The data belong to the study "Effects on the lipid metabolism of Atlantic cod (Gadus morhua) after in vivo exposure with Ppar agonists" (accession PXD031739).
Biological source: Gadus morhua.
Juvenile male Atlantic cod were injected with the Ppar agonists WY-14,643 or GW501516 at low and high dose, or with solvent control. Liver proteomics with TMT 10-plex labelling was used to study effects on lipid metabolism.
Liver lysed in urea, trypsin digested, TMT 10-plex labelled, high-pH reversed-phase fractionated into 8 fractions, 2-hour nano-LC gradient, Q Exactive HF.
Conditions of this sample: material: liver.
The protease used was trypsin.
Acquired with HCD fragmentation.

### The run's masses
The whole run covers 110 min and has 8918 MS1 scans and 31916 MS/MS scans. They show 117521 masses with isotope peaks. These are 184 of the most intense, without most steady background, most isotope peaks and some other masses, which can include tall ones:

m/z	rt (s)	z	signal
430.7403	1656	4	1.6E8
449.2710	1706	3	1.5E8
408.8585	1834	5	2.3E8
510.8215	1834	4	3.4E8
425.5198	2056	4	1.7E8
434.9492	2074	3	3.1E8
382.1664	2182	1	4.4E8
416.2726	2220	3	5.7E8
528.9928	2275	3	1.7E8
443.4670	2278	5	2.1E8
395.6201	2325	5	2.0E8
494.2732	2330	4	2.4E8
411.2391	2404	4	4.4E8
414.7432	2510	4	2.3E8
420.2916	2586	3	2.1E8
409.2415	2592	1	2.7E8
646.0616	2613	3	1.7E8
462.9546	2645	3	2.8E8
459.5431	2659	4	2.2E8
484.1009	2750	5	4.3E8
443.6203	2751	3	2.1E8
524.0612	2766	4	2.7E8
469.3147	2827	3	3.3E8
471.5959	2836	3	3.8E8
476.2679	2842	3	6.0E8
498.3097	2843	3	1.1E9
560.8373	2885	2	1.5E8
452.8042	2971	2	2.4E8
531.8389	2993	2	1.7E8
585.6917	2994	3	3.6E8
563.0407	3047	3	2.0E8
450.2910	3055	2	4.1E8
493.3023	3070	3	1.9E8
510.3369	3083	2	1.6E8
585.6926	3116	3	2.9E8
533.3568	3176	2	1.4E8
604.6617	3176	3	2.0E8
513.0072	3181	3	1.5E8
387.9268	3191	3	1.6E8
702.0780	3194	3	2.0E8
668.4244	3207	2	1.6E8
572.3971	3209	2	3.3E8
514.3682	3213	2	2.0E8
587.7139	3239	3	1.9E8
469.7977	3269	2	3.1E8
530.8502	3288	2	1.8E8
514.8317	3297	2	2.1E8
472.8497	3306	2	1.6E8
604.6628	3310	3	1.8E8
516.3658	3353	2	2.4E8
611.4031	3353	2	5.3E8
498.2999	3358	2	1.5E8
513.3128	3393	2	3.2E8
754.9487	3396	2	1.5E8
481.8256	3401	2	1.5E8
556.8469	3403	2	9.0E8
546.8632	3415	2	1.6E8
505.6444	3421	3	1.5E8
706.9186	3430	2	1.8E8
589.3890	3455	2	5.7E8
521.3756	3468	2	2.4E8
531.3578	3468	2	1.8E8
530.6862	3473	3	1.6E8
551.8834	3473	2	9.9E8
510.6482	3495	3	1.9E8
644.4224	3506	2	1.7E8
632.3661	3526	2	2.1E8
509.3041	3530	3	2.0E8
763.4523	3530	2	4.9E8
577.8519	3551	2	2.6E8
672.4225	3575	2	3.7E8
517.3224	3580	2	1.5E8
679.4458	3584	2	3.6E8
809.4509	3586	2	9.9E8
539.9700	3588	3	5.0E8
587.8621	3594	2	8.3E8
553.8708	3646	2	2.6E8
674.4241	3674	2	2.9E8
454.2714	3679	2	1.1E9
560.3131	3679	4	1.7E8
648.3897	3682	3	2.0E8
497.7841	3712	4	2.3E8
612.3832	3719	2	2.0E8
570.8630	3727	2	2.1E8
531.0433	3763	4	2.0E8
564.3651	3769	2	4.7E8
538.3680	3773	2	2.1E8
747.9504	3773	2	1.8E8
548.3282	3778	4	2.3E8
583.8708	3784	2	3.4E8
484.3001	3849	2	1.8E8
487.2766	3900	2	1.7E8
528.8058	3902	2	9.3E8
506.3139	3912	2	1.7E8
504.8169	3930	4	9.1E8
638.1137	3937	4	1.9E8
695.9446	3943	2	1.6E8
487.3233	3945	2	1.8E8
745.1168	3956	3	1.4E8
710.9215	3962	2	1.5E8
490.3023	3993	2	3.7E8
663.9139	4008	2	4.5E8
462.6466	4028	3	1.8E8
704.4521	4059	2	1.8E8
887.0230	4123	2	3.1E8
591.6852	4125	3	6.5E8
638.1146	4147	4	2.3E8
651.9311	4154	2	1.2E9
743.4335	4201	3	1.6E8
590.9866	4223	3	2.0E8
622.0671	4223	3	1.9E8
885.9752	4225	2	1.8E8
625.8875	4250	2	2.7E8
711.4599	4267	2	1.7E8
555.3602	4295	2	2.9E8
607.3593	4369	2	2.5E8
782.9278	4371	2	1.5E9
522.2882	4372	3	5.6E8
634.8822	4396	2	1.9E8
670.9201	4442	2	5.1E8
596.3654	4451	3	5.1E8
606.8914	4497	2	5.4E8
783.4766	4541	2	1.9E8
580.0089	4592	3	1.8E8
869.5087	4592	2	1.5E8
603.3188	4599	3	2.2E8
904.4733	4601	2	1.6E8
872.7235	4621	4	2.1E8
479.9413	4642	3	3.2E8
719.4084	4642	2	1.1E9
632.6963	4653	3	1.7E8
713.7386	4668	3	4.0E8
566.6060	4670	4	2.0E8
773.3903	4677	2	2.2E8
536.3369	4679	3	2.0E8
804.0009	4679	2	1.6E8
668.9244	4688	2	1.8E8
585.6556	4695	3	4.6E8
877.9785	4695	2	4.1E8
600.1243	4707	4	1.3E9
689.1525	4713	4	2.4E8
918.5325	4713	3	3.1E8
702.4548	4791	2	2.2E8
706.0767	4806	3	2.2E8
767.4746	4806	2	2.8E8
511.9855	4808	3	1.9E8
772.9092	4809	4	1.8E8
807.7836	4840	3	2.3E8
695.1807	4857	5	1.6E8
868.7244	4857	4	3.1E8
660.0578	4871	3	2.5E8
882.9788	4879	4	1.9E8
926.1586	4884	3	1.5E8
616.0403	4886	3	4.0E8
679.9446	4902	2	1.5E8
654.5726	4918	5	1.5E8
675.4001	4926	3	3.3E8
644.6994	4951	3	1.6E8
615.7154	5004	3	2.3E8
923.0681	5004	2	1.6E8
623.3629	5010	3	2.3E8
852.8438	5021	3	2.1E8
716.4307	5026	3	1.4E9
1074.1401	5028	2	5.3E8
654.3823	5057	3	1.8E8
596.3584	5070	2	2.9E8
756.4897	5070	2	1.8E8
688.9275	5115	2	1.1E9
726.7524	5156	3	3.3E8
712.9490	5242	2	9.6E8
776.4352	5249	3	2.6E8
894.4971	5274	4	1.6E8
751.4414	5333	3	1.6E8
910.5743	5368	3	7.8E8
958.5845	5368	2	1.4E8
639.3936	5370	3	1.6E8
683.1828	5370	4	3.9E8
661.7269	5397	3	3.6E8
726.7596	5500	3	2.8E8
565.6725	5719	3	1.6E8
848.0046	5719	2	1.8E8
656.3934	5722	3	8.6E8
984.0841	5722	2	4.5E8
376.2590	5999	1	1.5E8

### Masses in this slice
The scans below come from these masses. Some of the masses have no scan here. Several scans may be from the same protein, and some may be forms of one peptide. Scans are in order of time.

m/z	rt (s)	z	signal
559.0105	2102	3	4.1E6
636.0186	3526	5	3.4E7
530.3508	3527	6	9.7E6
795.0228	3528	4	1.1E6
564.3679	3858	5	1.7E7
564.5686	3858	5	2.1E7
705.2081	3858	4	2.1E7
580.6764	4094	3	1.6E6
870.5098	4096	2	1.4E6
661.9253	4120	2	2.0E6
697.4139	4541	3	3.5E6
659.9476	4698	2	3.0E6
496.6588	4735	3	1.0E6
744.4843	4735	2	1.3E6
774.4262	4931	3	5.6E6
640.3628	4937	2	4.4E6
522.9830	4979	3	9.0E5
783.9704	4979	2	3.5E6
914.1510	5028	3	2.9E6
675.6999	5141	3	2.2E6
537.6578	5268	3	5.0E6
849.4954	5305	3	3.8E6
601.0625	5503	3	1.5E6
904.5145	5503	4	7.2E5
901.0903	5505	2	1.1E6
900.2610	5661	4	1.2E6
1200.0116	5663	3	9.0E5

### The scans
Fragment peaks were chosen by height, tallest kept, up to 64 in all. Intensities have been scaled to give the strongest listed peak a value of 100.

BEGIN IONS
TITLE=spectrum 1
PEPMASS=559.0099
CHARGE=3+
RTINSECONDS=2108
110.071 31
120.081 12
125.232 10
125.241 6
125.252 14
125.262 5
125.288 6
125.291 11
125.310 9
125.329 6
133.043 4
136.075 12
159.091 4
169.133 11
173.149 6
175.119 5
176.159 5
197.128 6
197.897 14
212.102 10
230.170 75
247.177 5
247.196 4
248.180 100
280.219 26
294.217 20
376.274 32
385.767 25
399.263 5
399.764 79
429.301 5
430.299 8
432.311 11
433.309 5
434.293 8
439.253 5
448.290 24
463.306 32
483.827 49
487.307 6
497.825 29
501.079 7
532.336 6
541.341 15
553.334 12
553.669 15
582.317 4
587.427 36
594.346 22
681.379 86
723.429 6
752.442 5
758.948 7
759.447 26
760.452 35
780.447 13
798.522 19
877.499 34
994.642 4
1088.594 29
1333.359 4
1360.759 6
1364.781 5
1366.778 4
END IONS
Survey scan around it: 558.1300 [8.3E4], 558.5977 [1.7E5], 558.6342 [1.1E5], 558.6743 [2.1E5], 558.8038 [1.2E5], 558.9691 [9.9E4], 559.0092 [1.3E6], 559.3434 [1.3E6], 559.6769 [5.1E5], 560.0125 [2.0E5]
Explained peaks: y1 = 376.274 | y2 = 463.306 | y3 = 594.346 | y4 = 681.379 | y5 = 780.447 | y6 = 877.499 | y6 2+ = 439.253 | y8 = 1088.594 | b1 = 587.427 | b1 2+ = 294.217 | b3 = 798.522 | b3 2+ = 399.764 | b4 2+ = 448.290 | b5 = 994.642 | b5 2+ = 497.825 | b6 2+ = 541.341 | b6-H2O 2+ = 532.336 | prec-NH3 3+ = 553.334 | internal PV-CO = 169.133 | internal PV = 197.128 | internal PN = 212.102 | whole tag = 230.170 | prec-NH3 3+ isotope = 553.669
Matches: {"(+229.16)-K(+229.16)PNPVSMSK(+229.16)": "99%"}
Protein: Uridine phosphorylase 2 (UPP2, A0A8C5FA07)

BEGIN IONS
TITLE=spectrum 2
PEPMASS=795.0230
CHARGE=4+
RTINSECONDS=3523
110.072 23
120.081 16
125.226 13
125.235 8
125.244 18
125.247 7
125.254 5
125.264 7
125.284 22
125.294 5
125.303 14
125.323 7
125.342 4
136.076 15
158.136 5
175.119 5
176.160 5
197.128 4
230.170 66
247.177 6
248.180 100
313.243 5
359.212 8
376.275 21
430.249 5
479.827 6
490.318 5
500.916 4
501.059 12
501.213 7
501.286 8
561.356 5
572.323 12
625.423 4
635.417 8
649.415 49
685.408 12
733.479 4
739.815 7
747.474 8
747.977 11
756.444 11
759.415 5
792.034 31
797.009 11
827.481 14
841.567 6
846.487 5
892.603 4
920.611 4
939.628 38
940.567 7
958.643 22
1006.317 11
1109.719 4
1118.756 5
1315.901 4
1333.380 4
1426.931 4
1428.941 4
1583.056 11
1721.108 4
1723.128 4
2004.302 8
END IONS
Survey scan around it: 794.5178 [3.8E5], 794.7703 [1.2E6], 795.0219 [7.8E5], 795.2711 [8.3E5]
Explained peaks: y1 = 376.275 | y4 = 958.643 | y4 2+ = 479.827 | y5 = 1315.901 | y8 = 1583.056 | y8 2+ = 792.034 | y9 2+ = 841.567 | y11 2+ = 939.628 | b1 = 359.212 | b2 = 430.249 | b3 = 501.286 | b4 = 572.323 | b5 = 685.408 | b6 = 756.444 | b7 = 827.481 | b8 = 940.567 | b9 2+ = 649.415 | b11 2+ = 747.474 | b12 2+ = 797.009 | b16 3+ = 739.815 | internal PAVK(+229.16) = 625.423 | whole tag = 230.170 | b11 2+ isotope = 747.977
Matches: {"(+229.16)-EAAALAALK(+229.16)PVVPAVK(+229.16)PQK(+229.16)K(+229.16) isolated at M+2": "99%"}
Protein: SERPINE1 mRNA binding protein 1a (serbp1a, A0A8C4ZM16)

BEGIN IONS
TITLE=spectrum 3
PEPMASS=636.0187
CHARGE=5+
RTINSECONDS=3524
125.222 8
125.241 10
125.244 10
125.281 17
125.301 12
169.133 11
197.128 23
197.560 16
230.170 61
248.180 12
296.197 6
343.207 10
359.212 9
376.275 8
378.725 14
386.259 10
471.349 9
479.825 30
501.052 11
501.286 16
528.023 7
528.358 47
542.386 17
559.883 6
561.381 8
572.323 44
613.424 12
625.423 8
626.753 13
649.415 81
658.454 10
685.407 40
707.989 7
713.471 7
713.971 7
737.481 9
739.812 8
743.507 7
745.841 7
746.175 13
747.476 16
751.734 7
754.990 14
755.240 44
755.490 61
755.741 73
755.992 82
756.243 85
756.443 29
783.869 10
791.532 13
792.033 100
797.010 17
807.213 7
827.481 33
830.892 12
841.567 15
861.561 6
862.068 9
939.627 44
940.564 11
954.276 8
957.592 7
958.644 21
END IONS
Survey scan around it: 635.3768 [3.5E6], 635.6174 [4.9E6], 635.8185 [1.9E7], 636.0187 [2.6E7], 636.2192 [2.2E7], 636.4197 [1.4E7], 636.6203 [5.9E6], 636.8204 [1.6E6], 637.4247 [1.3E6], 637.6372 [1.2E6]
Explained peaks: y1 = 376.275 | y4 = 958.644 | y4 2+ = 479.825 | y5 2+ = 658.454 | y6 2+ = 707.989 | y7 2+ = 743.507 | y8 2+ = 792.033 | y8 3+ = 528.358 | y9 2+ = 841.567 | y9 3+ = 561.381 | y11 2+ = 939.627 | y11 3+ = 626.753 | y12 3+ = 745.841 | y14 3+ = 807.213 | y15 3+ = 830.892 | b1 = 359.212 | b3 = 501.286 | b4 = 572.323 | b5 = 685.407 | b6 = 756.443 | b7 = 827.481 | b8 = 940.564 | b9 2+ = 649.415 | b11 2+ = 747.476 | b12 2+ = 797.010 | b16 3+ = 739.812 | internal PV-CO = 169.133 | internal PV = 197.128 | internal PVV = 296.197 | internal LK(+229.16) = 471.349 | internal ALK(+229.16) = 542.386 | internal AALK(+229.16) = 613.424 | internal PAVK(+229.16) = 625.423 | whole tag = 230.170 | y12 3+ isotope = 746.175
Matches: {"(+229.16)-EAAALAALK(+229.16)PVVPAVK(+229.16)PQK(+229.16)K(+229.16) isolated at M+1": "99%"}
Protein: SERPINE1 mRNA binding protein 1a (serbp1a, A0A8C4ZM16)

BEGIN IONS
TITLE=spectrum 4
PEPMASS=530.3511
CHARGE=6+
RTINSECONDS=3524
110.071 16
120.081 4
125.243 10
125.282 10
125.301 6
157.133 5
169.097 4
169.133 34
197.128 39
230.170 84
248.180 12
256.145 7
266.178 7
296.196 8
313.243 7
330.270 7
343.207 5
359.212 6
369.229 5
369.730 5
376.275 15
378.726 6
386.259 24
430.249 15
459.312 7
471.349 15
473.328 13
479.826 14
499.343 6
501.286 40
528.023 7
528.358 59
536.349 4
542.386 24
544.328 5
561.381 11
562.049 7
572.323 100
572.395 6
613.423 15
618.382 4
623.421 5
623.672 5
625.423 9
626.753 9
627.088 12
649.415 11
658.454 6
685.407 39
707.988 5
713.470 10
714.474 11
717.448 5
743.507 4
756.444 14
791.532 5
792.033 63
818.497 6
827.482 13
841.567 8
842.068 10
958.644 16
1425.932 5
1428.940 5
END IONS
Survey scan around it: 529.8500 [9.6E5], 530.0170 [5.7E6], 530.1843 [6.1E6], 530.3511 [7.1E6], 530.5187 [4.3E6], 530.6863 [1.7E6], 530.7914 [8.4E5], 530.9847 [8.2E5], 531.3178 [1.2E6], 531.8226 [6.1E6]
Explained peaks: y1 = 376.275 | y4 = 958.644 | y4 2+ = 479.826 | y5 2+ = 658.454 | y6 2+ = 707.988 | y7 2+ = 743.507 | y8 2+ = 792.033 | y8 3+ = 528.358 | y9 2+ = 841.567 | y9 3+ = 561.381 | y11 3+ = 626.753 | b1 = 359.212 | b2 = 430.249 | b3 = 501.286 | b4 = 572.323 | b5 = 685.407 | b6 = 756.444 | b7 = 827.482 | b9 2+ = 649.415 | a4 = 544.328 | internal PA = 169.097 | internal PV-CO = 169.133 | internal PV = 197.128 | internal PVV = 296.196 | internal LK(+229.16) = 471.349 | internal ALK(+229.16) = 542.386 | internal AALK(+229.16) = 613.423 | internal PAVK(+229.16) = 625.423 | whole tag = 230.170 | y11 3+ isotope = 627.088 | y9 2+ isotope = 842.068
Matches: {"(+229.16)-EAAALAALK(+229.16)PVVPAVK(+229.16)PQK(+229.16)K(+229.16) isolated at M+2": "99%"}
Protein: SERPINE1 mRNA binding protein 1a (serbp1a, A0A8C4ZM16)

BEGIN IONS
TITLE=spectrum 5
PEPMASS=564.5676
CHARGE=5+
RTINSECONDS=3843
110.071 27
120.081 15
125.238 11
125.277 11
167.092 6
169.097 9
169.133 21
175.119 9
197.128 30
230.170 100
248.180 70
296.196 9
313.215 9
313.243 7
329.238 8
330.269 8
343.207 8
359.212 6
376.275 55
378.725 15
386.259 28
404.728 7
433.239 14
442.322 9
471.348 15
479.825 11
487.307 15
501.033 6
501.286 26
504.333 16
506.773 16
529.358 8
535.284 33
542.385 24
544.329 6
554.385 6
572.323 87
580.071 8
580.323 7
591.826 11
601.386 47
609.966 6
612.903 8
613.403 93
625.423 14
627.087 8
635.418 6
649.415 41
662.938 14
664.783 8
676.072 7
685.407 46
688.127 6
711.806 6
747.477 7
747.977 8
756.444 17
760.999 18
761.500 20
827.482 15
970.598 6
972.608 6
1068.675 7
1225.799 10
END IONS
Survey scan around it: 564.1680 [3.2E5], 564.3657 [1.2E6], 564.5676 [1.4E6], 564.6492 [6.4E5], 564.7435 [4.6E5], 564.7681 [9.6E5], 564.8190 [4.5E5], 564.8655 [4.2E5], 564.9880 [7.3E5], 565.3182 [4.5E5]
Explained peaks: y1 = 376.275 | y2 = 504.333 | y3 = 601.386 | y4 2+ = 479.825 | y5 2+ = 529.358 | y7 = 1225.799 | y7 2+ = 613.403 | y8 2+ = 662.938 | y10 2+ = 760.999 | y13 3+ = 688.127 | y14 3+ = 711.806 | b1 = 359.212 | b3 = 501.286 | b4 = 572.323 | b5 = 685.407 | b6 = 756.444 | b7 = 827.482 | b9 2+ = 649.415 | b11 2+ = 747.477 | y2-NH3 = 487.307 | a4 = 544.329 | internal PA = 169.097 | internal PV-CO = 169.133 | internal PV = 197.128 | internal PVV = 296.196 | internal LK(+229.16) = 471.348 | internal ALK(+229.16) = 542.385 | internal K(+229.16)PV = 554.385 | internal PAVK(+229.16) = 625.423 | whole tag = 230.170 | b11 2+ isotope = 747.977 | y10 2+ isotope = 761.500
Matches: {"(+229.16)-EAAALAALK(+229.16)PVVPAVK(+229.16)PQK(+229.16) isolated at M+1": "99%"}
Protein: SERPINE1 mRNA binding protein 1a (serbp1a, A0A8C4ZM16)

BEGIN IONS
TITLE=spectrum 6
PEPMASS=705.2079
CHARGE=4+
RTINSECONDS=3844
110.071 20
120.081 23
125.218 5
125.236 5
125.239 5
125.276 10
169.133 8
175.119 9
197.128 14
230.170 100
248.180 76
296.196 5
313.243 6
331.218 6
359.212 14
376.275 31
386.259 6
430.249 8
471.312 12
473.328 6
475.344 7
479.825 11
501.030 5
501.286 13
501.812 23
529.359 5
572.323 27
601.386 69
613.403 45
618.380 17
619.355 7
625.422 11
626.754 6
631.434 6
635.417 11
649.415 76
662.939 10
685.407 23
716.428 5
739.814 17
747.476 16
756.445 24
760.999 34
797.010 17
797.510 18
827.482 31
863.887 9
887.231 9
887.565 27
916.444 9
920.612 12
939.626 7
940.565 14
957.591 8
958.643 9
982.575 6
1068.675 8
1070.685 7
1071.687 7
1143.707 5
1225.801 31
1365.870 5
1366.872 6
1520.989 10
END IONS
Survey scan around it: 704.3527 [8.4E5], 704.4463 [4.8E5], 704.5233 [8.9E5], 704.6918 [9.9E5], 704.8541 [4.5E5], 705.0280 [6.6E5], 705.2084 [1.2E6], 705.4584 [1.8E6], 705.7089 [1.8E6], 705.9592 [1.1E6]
Explained peaks: y1 = 376.275 | y3 = 601.386 | y4 = 958.643 | y4 2+ = 479.825 | y5 2+ = 529.359 | y7 = 1225.801 | y7 2+ = 613.403 | y8 2+ = 662.939 | y10 = 1520.989 | y10 2+ = 760.999 | y11 2+ = 939.626 | y11 3+ = 626.754 | b1 = 359.212 | b2 = 430.249 | b3 = 501.286 | b4 = 572.323 | b5 = 685.407 | b6 = 756.445 | b7 = 827.482 | b8 = 940.565 | b9 2+ = 649.415 | b11 2+ = 747.476 | b12 2+ = 797.010 | b16 3+ = 739.814 | y4-NH3 2+ = 471.312 | a1 = 331.218 | internal PV-CO = 169.133 | internal PV = 197.128 | internal PVV = 296.196 | internal PAVK(+229.16) = 625.422 | whole tag = 230.170 | b12 2+ isotope = 797.510
Matches: {"(+229.16)-EAAALAALK(+229.16)PVVPAVK(+229.16)PQK(+229.16)": "99%"}
Protein: SERPINE1 mRNA binding protein 1a (serbp1a, A0A8C4ZM16)

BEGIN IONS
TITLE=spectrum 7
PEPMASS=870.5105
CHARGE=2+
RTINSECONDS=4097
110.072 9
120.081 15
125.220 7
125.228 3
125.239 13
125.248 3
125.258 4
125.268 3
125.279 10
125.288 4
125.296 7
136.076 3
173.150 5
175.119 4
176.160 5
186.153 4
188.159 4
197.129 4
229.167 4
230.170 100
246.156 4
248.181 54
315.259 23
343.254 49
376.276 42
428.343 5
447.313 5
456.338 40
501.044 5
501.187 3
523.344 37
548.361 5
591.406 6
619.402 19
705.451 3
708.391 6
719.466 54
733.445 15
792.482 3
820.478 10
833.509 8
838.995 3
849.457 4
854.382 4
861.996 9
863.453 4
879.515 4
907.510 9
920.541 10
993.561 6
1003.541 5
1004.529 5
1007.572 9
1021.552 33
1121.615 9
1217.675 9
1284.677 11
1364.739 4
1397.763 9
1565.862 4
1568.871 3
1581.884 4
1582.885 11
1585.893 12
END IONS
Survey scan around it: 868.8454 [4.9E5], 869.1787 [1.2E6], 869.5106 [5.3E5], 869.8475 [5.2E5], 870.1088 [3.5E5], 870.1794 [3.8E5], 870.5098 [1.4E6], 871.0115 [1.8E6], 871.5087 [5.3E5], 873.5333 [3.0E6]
Explained peaks: y1 = 376.276 | y2 = 523.344 | y4 = 719.466 | y5 = 833.509 | y6 = 920.541 | y7 = 1007.572 | y8 = 1121.615 | y9 = 1284.677 | y10 = 1397.763 | b1 = 343.254 | b2 = 456.338 | b3 = 619.402 | b4 = 733.445 | b5 = 820.478 | b6 = 907.510 | b7 = 1021.552 | b9 = 1217.675 | b10 = 1364.739 | b7-H2O = 1003.541 | b7-NH3 = 1004.529 | a1 = 315.259 | a2 = 428.343 | a3 = 591.406 | a4 = 705.451 | a5 = 792.482 | a6 = 879.515 | a7 = 993.561 | prec-NH3 2+ = 861.996 | internal PV = 197.129 | F immonium = 120.081 | Y immonium = 136.076 | whole tag = 230.170
Matches: {"(+229.16)-LLYNSSNPVFK(+229.16)": "99%"}
Protein: Myosin 1D (A0A8C5BFA3)

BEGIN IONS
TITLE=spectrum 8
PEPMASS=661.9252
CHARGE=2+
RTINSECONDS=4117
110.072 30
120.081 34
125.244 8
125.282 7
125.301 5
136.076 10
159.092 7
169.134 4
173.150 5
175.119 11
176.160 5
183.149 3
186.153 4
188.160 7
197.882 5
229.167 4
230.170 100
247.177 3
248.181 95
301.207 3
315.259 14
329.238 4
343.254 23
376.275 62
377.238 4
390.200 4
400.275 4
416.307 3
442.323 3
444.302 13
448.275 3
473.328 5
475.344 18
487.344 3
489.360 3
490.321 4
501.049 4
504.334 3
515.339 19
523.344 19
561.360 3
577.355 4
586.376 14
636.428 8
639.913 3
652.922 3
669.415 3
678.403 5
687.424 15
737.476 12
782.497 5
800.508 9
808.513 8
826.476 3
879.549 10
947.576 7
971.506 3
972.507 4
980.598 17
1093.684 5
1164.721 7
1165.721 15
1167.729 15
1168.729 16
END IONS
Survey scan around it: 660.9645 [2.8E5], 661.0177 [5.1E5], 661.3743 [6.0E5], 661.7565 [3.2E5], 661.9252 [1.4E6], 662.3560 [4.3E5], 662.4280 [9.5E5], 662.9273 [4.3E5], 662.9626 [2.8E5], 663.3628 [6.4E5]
Explained peaks: y1 = 376.275 | y2 = 523.344 | y3 = 636.428 | y4 = 737.476 | y5 = 808.513 | y6 = 879.549 | y7 = 980.598 | b1 = 343.254 | b2 = 444.302 | b3 = 515.339 | b4 = 586.376 | b5 = 687.424 | b6 = 800.508 | b7 = 947.576 | b5-H2O = 669.415 | b6-H2O = 782.497 | a1 = 315.259 | a2 = 416.307 | a3 = 487.344 | prec-H2O 2+ = 652.922 | F immonium = 120.081 | whole tag = 230.170
Matches: {"(+229.16)-LTAATLFK(+229.16)": "99%"}
Protein: Myosin 1D (A0A8C5BFA3)

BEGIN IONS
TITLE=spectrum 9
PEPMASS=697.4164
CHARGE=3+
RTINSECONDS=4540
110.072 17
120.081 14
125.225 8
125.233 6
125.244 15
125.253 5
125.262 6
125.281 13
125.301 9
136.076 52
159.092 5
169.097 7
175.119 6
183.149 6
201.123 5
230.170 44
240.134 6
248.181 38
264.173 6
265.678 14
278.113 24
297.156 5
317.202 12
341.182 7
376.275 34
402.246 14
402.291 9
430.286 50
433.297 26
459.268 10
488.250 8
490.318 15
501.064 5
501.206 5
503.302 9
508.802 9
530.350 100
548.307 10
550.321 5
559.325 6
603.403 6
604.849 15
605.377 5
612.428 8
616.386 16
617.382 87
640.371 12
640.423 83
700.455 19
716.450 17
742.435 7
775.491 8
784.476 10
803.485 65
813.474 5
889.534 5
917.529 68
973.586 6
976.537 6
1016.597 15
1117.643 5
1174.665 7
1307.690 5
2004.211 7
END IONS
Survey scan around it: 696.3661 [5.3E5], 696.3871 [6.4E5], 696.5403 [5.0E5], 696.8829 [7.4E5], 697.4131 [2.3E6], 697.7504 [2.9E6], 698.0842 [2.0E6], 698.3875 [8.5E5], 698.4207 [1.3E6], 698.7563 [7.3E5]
Explained peaks: y1 = 376.275 | y2 = 433.297 | y3 = 530.350 | y3 2+ = 265.678 | y4 = 617.382 | y5 = 716.450 | y6 2+ = 402.246 | y8 = 973.586 | b1 = 317.202 | b2 = 430.286 | b4 = 640.423 | b5 = 803.485 | b6 = 917.529 | b7 = 1016.597 | b8 = 1117.643 | b9 = 1174.665 | a2 = 402.291 | a4 = 612.428 | a5 = 775.491 | a6 = 889.534 | internal VT = 201.123 | internal YN = 278.113 | internal VSPG = 341.182 | internal PLYN = 488.250 | Y immonium = 136.076 | whole tag = 230.170
Matches: {"(+229.16)-SIPLYNVTGLSVSPGK(+229.16)": "99%"}
Protein: Myosin 1D (A0A8C5BFA3)

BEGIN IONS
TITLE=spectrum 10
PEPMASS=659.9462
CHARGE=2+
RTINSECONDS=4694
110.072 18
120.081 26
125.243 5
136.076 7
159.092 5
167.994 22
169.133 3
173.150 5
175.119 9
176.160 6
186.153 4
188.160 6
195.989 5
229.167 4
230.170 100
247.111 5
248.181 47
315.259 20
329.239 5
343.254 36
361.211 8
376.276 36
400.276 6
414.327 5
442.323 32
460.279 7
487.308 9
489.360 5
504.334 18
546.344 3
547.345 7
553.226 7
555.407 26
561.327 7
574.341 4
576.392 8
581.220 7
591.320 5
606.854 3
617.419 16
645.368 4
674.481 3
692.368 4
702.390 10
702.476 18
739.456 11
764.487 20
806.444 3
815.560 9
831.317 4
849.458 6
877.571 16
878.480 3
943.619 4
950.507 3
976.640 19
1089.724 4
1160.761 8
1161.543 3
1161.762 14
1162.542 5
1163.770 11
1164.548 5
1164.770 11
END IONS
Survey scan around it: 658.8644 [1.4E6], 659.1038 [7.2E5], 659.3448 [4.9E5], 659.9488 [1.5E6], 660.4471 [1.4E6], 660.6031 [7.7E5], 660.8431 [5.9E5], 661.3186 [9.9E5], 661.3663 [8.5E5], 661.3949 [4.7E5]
Explained peaks: y1 = 376.276 | y2 = 504.334 | y3 = 617.419 | y4 = 764.487 | y5 = 877.571 | y6 = 976.640 | b1 = 343.254 | b2 = 442.323 | b3 = 555.407 | b4 = 702.476 | b5 = 815.560 | b6 = 943.619 | y2-NH3 = 487.308 | a1 = 315.259 | a2 = 414.327 | a4 = 674.481 | F immonium = 120.081 | whole tag = 230.170
Matches: {"(+229.16)-IVLFLQK(+229.16)": "95%"}
Protein: Myosin 1D (A0A8C5BFA3)

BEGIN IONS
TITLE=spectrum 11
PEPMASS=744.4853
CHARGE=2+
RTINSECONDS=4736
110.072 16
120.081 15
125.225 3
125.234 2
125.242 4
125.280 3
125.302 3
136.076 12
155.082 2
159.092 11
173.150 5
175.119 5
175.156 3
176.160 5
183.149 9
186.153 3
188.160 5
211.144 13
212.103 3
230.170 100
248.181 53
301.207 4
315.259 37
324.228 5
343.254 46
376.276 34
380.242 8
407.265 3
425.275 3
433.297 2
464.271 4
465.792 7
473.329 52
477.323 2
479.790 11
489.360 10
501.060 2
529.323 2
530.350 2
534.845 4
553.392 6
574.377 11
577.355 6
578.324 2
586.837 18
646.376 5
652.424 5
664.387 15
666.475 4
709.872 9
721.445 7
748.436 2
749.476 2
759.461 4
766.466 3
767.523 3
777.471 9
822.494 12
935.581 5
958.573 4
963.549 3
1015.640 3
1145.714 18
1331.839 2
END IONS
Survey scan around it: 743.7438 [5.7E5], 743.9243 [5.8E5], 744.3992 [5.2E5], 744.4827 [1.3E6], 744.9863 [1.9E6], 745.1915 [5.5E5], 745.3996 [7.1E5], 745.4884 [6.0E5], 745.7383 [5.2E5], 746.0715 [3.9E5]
Explained peaks: y1 = 376.276 | y2 = 473.329 | y3 = 574.377 | y4 = 721.445 | y5 = 822.494 | y6 = 935.581 | y8 = 1145.714 | b1 = 343.254 | b3 = 553.392 | b4 = 666.475 | b5 = 767.523 | b7 = 1015.640 | a1 = 315.259 | internal PLI = 324.228 | internal PLIT = 425.275 | F immonium = 120.081 | whole tag = 230.170
Matches: {"(+229.16)-IPLITFTPK(+229.16)": "99%"}
Protein: Sialidase-1 (neu1, A0A8C4Z308)

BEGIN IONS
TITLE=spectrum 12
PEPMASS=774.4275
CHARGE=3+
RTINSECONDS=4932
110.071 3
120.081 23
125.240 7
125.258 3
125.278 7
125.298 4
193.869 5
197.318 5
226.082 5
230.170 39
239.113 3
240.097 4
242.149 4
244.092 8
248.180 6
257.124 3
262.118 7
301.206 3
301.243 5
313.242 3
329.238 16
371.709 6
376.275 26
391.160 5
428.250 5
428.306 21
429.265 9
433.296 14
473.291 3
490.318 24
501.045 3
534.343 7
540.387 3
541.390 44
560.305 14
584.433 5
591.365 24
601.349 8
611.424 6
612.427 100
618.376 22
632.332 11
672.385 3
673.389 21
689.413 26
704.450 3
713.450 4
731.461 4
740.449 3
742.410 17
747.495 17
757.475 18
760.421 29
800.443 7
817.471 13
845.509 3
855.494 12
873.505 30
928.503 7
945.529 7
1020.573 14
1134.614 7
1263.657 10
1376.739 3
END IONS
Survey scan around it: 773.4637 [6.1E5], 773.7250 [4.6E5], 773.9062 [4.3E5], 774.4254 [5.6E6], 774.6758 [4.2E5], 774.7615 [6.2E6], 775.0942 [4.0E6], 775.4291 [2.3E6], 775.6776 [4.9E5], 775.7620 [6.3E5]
Explained peaks: y1 = 376.275 | y2 = 490.318 | y3 = 618.376 | y4 = 689.413 | y5 = 817.471 | y6 = 945.529 | b1 = 301.206 | b2 = 429.265 | b3 = 560.305 | b4 = 673.389 | b5 = 760.421 | b6 = 873.505 | b7 = 1020.573 | b8 = 1134.614 | b9 = 1263.657 | b10 = 1376.739 | y2-NH3 = 473.291 | y3-NH3 = 601.349 | y4-NH3 = 672.385 | y5-NH3 = 800.443 | y6-NH3 = 928.503 | b5-H2O = 742.410 | b6-H2O = 855.494 | a6 = 845.509 | internal NE-H2O = 226.082 | internal LQ = 242.149 | internal NE = 244.092 | internal QQ = 257.124 | internal FN = 262.118 | internal FNE = 391.160 | F immonium = 120.081 | whole tag = 230.170
Matches: {"(+229.16)-AQMLSLFNELQQAQNK(+229.16)": "99%"}
Protein: Optineurin (OPTN, A0A8C4ZAG2)

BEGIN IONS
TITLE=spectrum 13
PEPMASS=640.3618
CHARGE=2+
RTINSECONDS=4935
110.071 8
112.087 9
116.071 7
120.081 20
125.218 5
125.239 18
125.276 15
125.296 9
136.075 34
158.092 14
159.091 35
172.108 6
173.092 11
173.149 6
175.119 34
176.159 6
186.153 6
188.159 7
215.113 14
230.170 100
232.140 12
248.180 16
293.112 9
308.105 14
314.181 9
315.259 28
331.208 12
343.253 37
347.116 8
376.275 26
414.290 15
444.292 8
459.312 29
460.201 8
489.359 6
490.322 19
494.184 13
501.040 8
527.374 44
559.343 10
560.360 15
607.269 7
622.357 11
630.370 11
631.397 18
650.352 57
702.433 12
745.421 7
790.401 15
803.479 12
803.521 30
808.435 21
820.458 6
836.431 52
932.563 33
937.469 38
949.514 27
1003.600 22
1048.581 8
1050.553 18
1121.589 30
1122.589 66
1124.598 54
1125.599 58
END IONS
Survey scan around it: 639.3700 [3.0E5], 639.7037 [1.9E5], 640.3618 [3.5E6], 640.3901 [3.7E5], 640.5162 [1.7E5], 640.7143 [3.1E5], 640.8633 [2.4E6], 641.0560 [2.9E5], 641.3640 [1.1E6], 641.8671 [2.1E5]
Explained peaks: y1 = 175.119 | y2 = 232.140 | y3 = 331.208 | y4 = 444.292 | y5 = 630.370 | y6 = 790.401 | y7 = 937.469 | b1 = 343.253 | b2 = 490.322 | b3 = 650.352 | b4 = 836.431 | b5 = 949.514 | b6 = 1048.581 | y1-NH3 = 158.092 | y2-NH3 = 215.113 | y3-NH3 = 314.181 | a1 = 315.259 | a3 = 622.357 | a4 = 808.435 | internal C(+57.02)WI = 460.201 | internal FC(+57.02)W = 494.184 | internal FC(+57.02)WI = 607.269 | R-NH3 immonium = 112.087 | F immonium = 120.081 | W immonium = 159.091 | whole tag = 230.170
Matches: {"(+229.16)-LFC(+57.02)WIVGR": "99%"}
Protein: Myosin 1D (A0A8C5BFA3)

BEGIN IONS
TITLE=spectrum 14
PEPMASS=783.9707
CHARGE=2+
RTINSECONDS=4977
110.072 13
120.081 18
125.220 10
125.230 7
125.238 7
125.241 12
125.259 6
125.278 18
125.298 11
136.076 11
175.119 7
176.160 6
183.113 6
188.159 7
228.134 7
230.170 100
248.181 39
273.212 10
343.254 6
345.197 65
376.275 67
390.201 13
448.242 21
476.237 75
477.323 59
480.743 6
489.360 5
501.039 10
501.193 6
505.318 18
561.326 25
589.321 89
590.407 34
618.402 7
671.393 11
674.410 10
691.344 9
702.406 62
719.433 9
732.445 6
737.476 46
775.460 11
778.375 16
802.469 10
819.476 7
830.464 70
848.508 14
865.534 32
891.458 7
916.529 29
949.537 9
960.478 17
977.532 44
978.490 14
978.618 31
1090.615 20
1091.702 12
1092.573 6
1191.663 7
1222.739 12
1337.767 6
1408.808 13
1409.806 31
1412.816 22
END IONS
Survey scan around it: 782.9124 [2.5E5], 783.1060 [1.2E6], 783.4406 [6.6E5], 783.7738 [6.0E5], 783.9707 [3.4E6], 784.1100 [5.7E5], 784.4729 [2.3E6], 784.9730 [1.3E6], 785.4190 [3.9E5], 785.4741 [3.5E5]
Explained peaks: y1 = 376.275 | y2 = 477.323 | y3 = 590.407 | y4 = 737.476 | y5 = 865.534 | y6 = 978.618 | y7 = 1091.702 | y8 = 1222.739 | b1 = 345.197 | b2 = 476.237 | b3 = 589.321 | b4 = 702.406 | b5 = 830.464 | b6 = 977.532 | b7 = 1090.615 | b8 = 1191.663 | y5-NH3 = 848.508 | a2 = 448.242 | a3 = 561.326 | a4 = 674.410 | a5 = 802.469 | a6 = 949.537 | prec-NH3 2+ = 775.460 | F immonium = 120.081 | whole tag = 230.170
Matches: {"(+229.16)-DMLLQFITK(+229.16)": "99%"}
Protein: Interferon-induced GTP-binding protein Mx (LOC115539900, A0A8C5F705)

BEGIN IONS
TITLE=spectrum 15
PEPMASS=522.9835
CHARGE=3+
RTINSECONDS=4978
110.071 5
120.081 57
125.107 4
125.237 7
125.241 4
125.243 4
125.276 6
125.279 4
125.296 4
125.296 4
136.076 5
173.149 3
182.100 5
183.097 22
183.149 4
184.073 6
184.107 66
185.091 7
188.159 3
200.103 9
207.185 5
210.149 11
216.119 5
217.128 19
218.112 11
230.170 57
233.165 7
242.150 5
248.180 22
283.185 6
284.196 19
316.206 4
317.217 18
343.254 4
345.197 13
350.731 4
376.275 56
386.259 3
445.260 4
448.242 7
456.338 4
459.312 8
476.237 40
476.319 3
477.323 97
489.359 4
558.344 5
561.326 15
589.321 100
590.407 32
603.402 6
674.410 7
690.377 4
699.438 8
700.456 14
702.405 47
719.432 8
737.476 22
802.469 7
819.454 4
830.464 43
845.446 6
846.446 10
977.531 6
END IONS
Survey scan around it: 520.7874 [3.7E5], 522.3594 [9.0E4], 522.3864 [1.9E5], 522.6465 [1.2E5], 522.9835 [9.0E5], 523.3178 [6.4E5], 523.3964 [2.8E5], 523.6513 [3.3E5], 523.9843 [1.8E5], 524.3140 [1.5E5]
Same neutral mass as scan 14, at another charge and at about the same time. Recurring here: scan 14's b3, b4, b5, b6, y1, y2, y3 and y4.
Explained peaks: y1 = 376.275 | y2 = 477.323 | y3 = 590.407 | y4 = 737.476 | b1 = 345.197 | b2 = 476.237 | b3 = 589.321 | b4 = 702.405 | b5 = 830.464 | b6 = 977.531 | y2-H2O = 459.312 | a2 = 448.242 | a3 = 561.326 | a4 = 674.410 | a5 = 802.469 | internal LQ = 242.150 | F immonium = 120.081 | whole tag = 230.170
Matches: {"(+229.16)-DMLLQFITK(+229.16)": "99%"}
Protein: Interferon-induced GTP-binding protein Mx (LOC115539900, A0A8C5F705)

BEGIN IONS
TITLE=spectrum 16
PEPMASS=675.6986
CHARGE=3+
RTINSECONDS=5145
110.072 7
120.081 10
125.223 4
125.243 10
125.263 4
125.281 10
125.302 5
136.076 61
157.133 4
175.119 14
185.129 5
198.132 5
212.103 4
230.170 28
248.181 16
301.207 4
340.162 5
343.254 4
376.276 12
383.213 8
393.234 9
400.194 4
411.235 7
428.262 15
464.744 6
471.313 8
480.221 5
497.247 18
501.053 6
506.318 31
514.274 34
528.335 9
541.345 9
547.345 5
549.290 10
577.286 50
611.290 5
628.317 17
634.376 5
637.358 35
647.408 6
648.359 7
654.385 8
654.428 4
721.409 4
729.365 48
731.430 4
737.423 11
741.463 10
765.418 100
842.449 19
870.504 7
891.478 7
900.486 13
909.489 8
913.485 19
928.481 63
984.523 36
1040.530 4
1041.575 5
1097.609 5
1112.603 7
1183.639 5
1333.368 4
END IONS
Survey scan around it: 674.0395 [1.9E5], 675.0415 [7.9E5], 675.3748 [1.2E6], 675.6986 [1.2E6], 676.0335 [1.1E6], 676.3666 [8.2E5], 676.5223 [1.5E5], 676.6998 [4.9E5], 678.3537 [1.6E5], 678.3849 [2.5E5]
Explained peaks: y1 = 175.119 | y4 = 514.274 | y5 = 628.317 | y6 = 729.365 | y7 = 842.449 | y8 = 913.485 | y9 = 984.523 | y10 = 1097.609 | b1 = 393.234 | b2 = 506.318 | b3 = 637.358 | b4 = 765.418 | b5 = 928.481 | b6 = 1041.575 | b7 = 1112.603 | b8 = 1183.639 | y3-NH3 = 400.194 | y4-NH3 = 497.247 | y5-NH3 = 611.290 | a4 = 737.423 | a5 = 900.486 | internal IA-CO = 157.133 | internal IA = 185.129 | internal NP = 212.103 | internal PNQ = 340.162 | Y immonium = 136.076 | whole tag = 230.170
Matches: {"(+229.16)-YIMQYIAAITNPNQR": "99%"}
Protein: Myosin 1D (A0A8C5BFA3)
Another precursor seems to contribute: (+229.16)-LQYSTSMLESLLPGVR, charge 3, m/z 675.04; its peaks: y4 = 428.262 | b2 = 471.313 | y5 = 541.345 | b3 = 634.376 | y6 = 654.428 | b4 = 721.409 | y7 = 741.463 | y8 = 870.504 | b6 = 909.489 | b7 = 1040.530

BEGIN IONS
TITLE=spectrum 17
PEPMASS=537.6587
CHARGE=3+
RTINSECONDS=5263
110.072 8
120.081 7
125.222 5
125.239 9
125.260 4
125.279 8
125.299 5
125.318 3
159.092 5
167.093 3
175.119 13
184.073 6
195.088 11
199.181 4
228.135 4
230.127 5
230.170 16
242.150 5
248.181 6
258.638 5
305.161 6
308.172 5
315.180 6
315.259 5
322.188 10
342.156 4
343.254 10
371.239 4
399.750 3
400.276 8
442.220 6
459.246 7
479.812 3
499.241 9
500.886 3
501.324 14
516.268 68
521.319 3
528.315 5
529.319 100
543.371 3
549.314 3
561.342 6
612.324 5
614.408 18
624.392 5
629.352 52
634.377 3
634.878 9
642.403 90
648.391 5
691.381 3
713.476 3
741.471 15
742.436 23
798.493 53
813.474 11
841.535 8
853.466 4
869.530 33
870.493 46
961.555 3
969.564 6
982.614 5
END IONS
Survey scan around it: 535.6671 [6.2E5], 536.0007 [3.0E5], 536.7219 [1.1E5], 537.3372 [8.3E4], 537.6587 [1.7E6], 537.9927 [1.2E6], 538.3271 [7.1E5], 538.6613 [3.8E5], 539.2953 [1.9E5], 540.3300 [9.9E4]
Explained peaks: y1 = 175.119 | y2 = 322.188 | y3 = 459.246 | y3 2+ = 230.127 | y4 = 516.268 | y4 2+ = 258.638 | y5 = 629.352 | y5 2+ = 315.180 | y6 = 742.436 | y7 = 813.474 | y8 = 870.493 | y9 = 969.564 | b1 = 343.254 | b2 = 400.276 | b3 = 529.319 | b4 = 642.403 | b5 = 741.471 | b6 = 798.493 | b7 = 869.530 | b8 = 982.614 | y2-NH3 = 305.161 | y3-NH3 = 442.220 | y4-NH3 = 499.241 | y5-NH3 = 612.324 | y8-NH3 = 853.466 | b4-H2O = 624.392 | a1 = 315.259 | a3 = 501.324 | a4 = 614.408 | a5 = 713.476 | a7 = 841.535 | internal GH-CO = 167.093 | internal GH = 195.088 | internal VGA = 228.135 | internal GAL = 242.150 | internal LGH = 308.172 | internal GHF = 342.156 | H immonium = 110.072 | F immonium = 120.081 | whole tag = 230.170
Matches: {"(+229.16)-IGELVGALLGHFR": "99%"}
Protein: Myosin 1D (A0A8C5BFA3)

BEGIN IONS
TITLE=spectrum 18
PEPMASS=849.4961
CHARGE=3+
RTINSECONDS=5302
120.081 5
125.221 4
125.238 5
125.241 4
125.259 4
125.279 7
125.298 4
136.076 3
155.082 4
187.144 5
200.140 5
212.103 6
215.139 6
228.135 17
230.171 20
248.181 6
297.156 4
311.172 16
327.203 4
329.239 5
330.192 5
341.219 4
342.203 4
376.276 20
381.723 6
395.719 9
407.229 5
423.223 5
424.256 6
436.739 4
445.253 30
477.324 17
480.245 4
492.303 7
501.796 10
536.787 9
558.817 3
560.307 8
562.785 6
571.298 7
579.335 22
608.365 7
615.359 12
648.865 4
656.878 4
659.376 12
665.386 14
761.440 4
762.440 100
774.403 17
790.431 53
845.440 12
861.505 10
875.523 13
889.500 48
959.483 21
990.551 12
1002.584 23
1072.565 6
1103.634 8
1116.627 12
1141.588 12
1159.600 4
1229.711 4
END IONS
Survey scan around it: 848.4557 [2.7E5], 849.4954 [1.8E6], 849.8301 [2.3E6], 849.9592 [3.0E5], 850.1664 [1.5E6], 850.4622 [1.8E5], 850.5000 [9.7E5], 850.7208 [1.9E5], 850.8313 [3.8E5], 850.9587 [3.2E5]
Explained peaks: y1 = 376.276 | y2 = 477.324 | y3 = 608.365 | y4 = 665.386 | y5 = 762.440 | y5 2+ = 381.723 | y6 = 875.523 | y7 = 990.551 | y8 = 1103.634 | b1 = 329.239 | b2 = 492.303 | b3 = 579.335 | b5 = 790.431 | b6 = 889.500 | b7 = 1002.584 | b8 = 1116.627 | b9 = 1229.711 | a6 = 861.505 | internal PG = 155.082 | internal LT-CO = 187.144 | internal LN-CO = 200.140 | internal PN = 212.103 | internal LT = 215.139 | internal LN = 228.135 | internal PNV = 311.172 | internal NVL = 327.203 | internal LNL = 341.219 | internal LID = 342.203 | internal PNVL = 424.256 | Y immonium = 136.076 | whole tag = 230.171
Matches: {"(+229.16)-VYSPNVLNLTLIDLPGMTK(+229.16)": "99%"}
Protein: Interferon-induced GTP-binding protein Mx (LOC115539900, A0A8C5F705)

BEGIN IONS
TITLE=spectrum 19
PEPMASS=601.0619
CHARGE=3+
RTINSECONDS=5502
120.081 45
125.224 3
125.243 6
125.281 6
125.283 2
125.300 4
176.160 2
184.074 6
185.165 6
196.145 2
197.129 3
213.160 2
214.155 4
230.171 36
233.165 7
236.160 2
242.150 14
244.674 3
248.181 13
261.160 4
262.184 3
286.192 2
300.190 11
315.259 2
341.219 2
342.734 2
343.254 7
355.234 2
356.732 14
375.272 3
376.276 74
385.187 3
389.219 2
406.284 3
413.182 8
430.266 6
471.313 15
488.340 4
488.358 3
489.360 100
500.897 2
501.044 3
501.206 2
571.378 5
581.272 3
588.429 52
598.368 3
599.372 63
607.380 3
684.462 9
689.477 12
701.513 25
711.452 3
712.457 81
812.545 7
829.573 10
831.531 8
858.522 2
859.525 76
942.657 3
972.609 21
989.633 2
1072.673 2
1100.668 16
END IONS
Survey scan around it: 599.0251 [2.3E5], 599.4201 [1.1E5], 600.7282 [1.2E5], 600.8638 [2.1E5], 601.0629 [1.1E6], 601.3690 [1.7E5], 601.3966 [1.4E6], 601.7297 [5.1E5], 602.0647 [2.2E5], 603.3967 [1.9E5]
Explained peaks: y1 = 376.276 | y2 = 489.360 | y3 = 588.429 | y4 = 701.513 | y5 = 829.573 | y6 = 942.657 | b1 = 343.254 | b2 = 471.313 | b3 = 599.372 | b4 = 712.457 | b5 = 859.525 | b6 = 972.609 | b7 = 1100.668 | y5-NH3 = 812.545 | a1 = 315.259 | a3 = 571.378 | a4 = 684.462 | a5 = 831.531 | a7 = 1072.673 | internal LV-CO = 185.165 | internal LV = 213.160 | internal QL-CO = 214.155 | internal LF-CO = 233.165 | internal QL = 242.150 | internal LF = 261.160 | internal QLV = 341.219 | internal IQL = 355.234 | internal QLF = 389.219 | F immonium = 120.081 | whole tag = 230.171
Matches: {"(+229.16)-LQQLFIQLVLK(+229.16)": "99%"}
Protein: Myosin 1D (A0A8C5BFA3)

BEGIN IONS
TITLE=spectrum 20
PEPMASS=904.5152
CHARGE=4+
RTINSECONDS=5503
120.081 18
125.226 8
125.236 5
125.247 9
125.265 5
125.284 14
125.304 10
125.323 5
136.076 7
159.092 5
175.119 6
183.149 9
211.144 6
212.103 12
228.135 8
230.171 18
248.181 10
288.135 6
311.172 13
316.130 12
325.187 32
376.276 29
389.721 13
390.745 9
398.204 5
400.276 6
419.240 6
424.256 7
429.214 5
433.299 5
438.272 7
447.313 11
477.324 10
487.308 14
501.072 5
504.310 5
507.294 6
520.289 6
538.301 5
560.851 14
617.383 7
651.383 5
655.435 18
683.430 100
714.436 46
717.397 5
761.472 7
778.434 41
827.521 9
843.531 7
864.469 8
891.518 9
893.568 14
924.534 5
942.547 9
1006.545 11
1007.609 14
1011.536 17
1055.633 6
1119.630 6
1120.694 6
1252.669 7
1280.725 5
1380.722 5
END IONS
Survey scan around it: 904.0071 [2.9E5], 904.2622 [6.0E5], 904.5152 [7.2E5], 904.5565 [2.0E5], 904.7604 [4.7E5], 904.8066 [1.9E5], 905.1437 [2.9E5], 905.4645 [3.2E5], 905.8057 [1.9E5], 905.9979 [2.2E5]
Explained peaks: y1 = 376.276 | y2 = 477.324 | y5 = 778.434 | y5 2+ = 389.721 | y6 = 891.518 | y7 = 1006.545 | y8 = 1119.630 | b2 = 400.276 | b3 = 487.308 | b5 = 683.430 | b7 = 893.568 | b8 = 1007.609 | b9 = 1120.694 | b10 = 1280.725 | y4-CH4SO = 617.383 | y5-CH4SO = 714.436 | y6-CH4SO = 827.521 | y7-CH4SO = 942.547 | y8-CH4SO = 1055.633 | a5 = 655.435 | internal PNV = 311.172 | internal PIN = 325.187 | internal SPNV = 398.204 | internal VPIN = 424.256 | internal PINL = 438.272 | internal PNVLN = 538.301 | internal PNVLNL = 651.383 | Y immonium = 136.076 | whole tag = 230.171
Matches: {"(+229.16)-GISPVPINLC(+57.02)VYSPNVLNLTLIDLPGM(+15.99)TK(+229.16) isolated at M+2": "70%", "(+229.16)-GISPVPINLC(+57.02)VYSPNVLNLTLIDLP(+15.99)GMTK(+229.16) isolated at M+2": "10%", "none of these": "20%"}
Same sequence; the site is what is uncertain.
Protein: Interferon-induced GTP-binding protein Mx (LOC115539900, A0A8C5F705)

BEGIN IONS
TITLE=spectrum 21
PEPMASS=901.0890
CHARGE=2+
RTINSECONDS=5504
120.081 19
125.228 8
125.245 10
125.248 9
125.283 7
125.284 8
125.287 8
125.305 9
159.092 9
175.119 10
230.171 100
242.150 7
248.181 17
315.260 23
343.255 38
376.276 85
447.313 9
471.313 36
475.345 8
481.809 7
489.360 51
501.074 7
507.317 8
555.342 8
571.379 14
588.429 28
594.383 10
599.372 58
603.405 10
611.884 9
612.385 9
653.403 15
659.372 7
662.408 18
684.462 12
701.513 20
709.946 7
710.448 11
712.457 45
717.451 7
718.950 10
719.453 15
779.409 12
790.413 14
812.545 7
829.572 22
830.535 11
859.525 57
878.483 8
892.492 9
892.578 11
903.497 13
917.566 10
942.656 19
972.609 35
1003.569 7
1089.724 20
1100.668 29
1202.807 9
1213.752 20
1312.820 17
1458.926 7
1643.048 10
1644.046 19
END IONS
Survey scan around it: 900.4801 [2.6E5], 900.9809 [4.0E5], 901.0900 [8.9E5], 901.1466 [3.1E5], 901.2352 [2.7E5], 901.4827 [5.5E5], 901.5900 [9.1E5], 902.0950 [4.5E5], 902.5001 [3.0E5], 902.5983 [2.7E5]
Same neutral mass as scan 19, in a different charge state and at about the same time. The peaks in common include scan 19's b6, b7, y1, y2, y3, y4, y5 and y6.
Explained peaks: y1 = 376.276 | y2 = 489.360 | y3 = 588.429 | y4 = 701.513 | y5 = 829.572 | y6 = 942.656 | y7 = 1089.724 | y8 = 1202.807 | y10 = 1458.926 | b1 = 343.255 | b2 = 471.313 | b3 = 599.372 | b4 = 712.457 | b5 = 859.525 | b6 = 972.609 | b7 = 1100.668 | b8 = 1213.752 | b9 = 1312.820 | y5-NH3 = 812.545 | a1 = 315.260 | a3 = 571.379 | a4 = 684.462 | prec-NH3 2+ = 892.578 | internal QL = 242.150 | F immonium = 120.081 | whole tag = 230.171
Matches: {"(+229.16)-LQQLFIQLVLK(+229.16)": "99%"}
Protein: Myosin 1D (A0A8C5BFA3)

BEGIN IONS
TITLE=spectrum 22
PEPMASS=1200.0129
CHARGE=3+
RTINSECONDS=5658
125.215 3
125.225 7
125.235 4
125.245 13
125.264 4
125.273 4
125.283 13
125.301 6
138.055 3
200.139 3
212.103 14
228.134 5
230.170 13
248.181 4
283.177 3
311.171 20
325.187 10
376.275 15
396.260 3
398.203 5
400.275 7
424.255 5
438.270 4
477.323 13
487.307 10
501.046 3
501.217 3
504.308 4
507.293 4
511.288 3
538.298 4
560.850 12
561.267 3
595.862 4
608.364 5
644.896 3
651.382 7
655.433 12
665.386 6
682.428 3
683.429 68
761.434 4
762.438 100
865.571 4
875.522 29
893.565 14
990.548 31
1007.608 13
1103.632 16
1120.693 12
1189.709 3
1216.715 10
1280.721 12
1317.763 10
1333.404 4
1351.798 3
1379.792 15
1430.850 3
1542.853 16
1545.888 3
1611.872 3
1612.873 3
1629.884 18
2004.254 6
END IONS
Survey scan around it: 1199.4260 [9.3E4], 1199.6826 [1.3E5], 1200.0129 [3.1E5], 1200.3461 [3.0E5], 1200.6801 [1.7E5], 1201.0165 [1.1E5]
Explained peaks: y1 = 376.275 | y2 = 477.323 | y3 = 608.364 | y4 = 665.386 | y5 = 762.438 | y6 = 875.522 | y7 = 990.548 | y8 = 1103.632 | y9 = 1216.715 | y10 = 1317.763 | y11 = 1430.850 | b2 = 400.275 | b3 = 487.307 | b5 = 683.429 | b7 = 893.565 | b8 = 1007.608 | b9 = 1120.693 | b10 = 1280.721 | b11 = 1379.792 | b12 = 1542.853 | b13 = 1629.884 | b13-H2O = 1611.872 | b13-NH3 = 1612.873 | a5 = 655.433 | a7 = 865.571 | a11 = 1351.798 | internal IN-CO = 200.139 | internal PN = 212.103 | internal IN = 228.134 | internal PNV = 311.171 | internal PIN = 325.187 | internal SPNV = 398.203 | internal VPIN = 424.255 | internal PINL = 438.270 | internal PNVLN = 538.298 | internal PNVLNL = 651.382 | whole tag = 230.170
Matches: {"(+229.16)-GISPVPINLC(+57.02)VYSPNVLNLTLIDLPGMTK(+229.16) isolated at M+1": "98%"}
Protein: Interferon-induced GTP-binding protein Mx (LOC115539900, A0A8C5F705)

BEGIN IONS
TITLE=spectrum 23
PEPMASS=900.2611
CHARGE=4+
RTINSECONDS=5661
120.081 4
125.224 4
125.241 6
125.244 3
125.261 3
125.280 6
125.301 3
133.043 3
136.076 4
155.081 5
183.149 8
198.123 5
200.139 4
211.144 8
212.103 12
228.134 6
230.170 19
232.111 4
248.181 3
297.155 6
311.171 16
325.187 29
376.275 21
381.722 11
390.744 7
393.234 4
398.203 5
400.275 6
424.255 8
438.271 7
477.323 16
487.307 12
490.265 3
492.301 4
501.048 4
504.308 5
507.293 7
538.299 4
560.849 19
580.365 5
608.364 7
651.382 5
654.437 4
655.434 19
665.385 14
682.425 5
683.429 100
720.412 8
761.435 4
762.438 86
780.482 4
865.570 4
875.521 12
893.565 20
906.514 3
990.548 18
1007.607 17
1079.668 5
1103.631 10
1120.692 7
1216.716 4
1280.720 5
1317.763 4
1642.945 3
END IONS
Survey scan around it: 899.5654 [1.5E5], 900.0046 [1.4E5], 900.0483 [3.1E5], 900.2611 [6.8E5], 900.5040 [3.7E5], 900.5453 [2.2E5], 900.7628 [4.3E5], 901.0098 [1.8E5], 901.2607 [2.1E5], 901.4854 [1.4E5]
Explained peaks: y1 = 376.275 | y2 = 477.323 | y3 = 608.364 | y4 = 665.385 | y5 = 762.438 | y5 2+ = 381.722 | y6 = 875.521 | y7 = 990.548 | y8 = 1103.631 | y9 = 1216.716 | y10 = 1317.763 | b2 = 400.275 | b3 = 487.307 | b5 = 683.429 | b6 = 780.482 | b7 = 893.565 | b8 = 1007.607 | b9 = 1120.692 | b10 = 1280.720 | a5 = 655.434 | a7 = 865.570 | internal PG = 155.081 | internal PI-CO = 183.149 | internal IN-CO = 200.139 | internal PI = 211.144 | internal PN = 212.103 | internal IN = 228.134 | internal PNV = 311.171 | internal PIN = 325.187 | internal SPNV = 398.203 | internal VPIN = 424.255 | internal PINL = 438.271 | internal PNVLN = 538.299 | internal PNVLNL = 651.382 | C(cam) immonium = 133.043 | Y immonium = 136.076 | whole tag = 230.170
Matches: {"(+229.16)-GISPVPINLC(+57.02)VYSPNVLNLTLIDLPGMTK(+229.16) isolated at M+1": "95%"}
Protein: Interferon-induced GTP-binding protein Mx (LOC115539900, A0A8C5F705)

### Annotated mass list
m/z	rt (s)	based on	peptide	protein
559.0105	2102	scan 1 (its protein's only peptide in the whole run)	(+229.16)-K(+229.16)PNPVSMSK(+229.16)	UPP2 (rests on one peptide)
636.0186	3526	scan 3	(+229.16)-EAAALAALK(+229.16)PVVPAVK(+229.16)PQK(+229.16)K(+229.16) isolated at M+1	serbp1a
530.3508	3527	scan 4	(+229.16)-EAAALAALK(+229.16)PVVPAVK(+229.16)PQK(+229.16)K(+229.16) isolated at M+2	serbp1a
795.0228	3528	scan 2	(+229.16)-EAAALAALK(+229.16)PVVPAVK(+229.16)PQK(+229.16)K(+229.16) isolated at M+2	serbp1a
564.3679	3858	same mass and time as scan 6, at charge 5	(+229.16)-EAAALAALK(+229.16)PVVPAVK(+229.16)PQK(+229.16)	serbp1a
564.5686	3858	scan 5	(+229.16)-EAAALAALK(+229.16)PVVPAVK(+229.16)PQK(+229.16) isolated at M+1	serbp1a
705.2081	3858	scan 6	(+229.16)-EAAALAALK(+229.16)PVVPAVK(+229.16)PQK(+229.16)	serbp1a
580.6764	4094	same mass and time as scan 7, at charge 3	(+229.16)-LLYNSSNPVFK(+229.16)	Myosin 1D (A0A8C5BFA3)
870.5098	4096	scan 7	(+229.16)-LLYNSSNPVFK(+229.16)	Myosin 1D (A0A8C5BFA3)
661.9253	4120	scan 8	(+229.16)-LTAATLFK(+229.16)	Myosin 1D (A0A8C5BFA3)
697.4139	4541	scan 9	(+229.16)-SIPLYNVTGLSVSPGK(+229.16)	Myosin 1D (A0A8C5BFA3)
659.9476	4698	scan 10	(+229.16)-IVLFLQK(+229.16)	Myosin 1D (A0A8C5BFA3)
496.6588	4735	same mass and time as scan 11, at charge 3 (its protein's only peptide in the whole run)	(+229.16)-IPLITFTPK(+229.16)	neu1 (rests on one peptide)
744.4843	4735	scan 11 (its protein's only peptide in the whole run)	(+229.16)-IPLITFTPK(+229.16)	neu1 (rests on one peptide)
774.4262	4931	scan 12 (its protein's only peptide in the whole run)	(+229.16)-AQMLSLFNELQQAQNK(+229.16)	OPTN (rests on one peptide)
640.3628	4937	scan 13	(+229.16)-LFC(+57.02)WIVGR	Myosin 1D (A0A8C5BFA3)
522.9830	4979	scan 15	(+229.16)-DMLLQFITK(+229.16)	Interferon-induced GTP-binding protein Mx (A0A8C5F705)
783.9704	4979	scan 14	(+229.16)-DMLLQFITK(+229.16)	Interferon-induced GTP-binding protein Mx (A0A8C5F705)
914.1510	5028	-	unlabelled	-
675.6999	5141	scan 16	(+229.16)-YIMQYIAAITNPNQR	Myosin 1D (A0A8C5BFA3)
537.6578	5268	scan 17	(+229.16)-IGELVGALLGHFR	Myosin 1D (A0A8C5BFA3)
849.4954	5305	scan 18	(+229.16)-VYSPNVLNLTLIDLPGMTK(+229.16)	Interferon-induced GTP-binding protein Mx (A0A8C5F705)
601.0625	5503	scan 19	(+229.16)-LQQLFIQLVLK(+229.16)	Myosin 1D (A0A8C5BFA3)
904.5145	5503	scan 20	(+229.16)-GISPVPINLC(+57.02)VYSPNVLNLTLIDLPGM(+15.99)TK(+229.16) isolated at M+2 (site uncertain)	Interferon-induced GTP-binding protein Mx (A0A8C5F705)
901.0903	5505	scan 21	(+229.16)-LQQLFIQLVLK(+229.16)	Myosin 1D (A0A8C5BFA3)
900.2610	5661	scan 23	(+229.16)-GISPVPINLC(+57.02)VYSPNVLNLTLIDLPGMTK(+229.16) isolated at M+1	Interferon-induced GTP-binding protein Mx (A0A8C5F705)
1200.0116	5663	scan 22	(+229.16)-GISPVPINLC(+57.02)VYSPNVLNLTLIDLPGMTK(+229.16) isolated at M+1	Interferon-induced GTP-binding protein Mx (A0A8C5F705)

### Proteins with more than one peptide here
- Scans 2, 3, 4, 5 and 6: 2 peptides of SERPINE1 mRNA binding protein 1a (serbp1a, A0A8C4ZM16). These scans cover residues 40-59 of its 412 residues.
- Scans 7, 8, 9, 10, 13, 16, 17, 19 and 21: 8 peptides of Myosin 1D (A0A8C5BFA3). These scans cover residues 114-128, 351-358, 407-417, 528-538, 556-563, 695-701, 890-905 and 934-946 of its 1034 residues.
- Scans 14, 15, 18, 20, 22 and 23: 3 peptides of Interferon-induced GTP-binding protein Mx (LOC115539900, A0A8C5F705). These scans cover residues 114-142 and 158-166 of its 860 residues.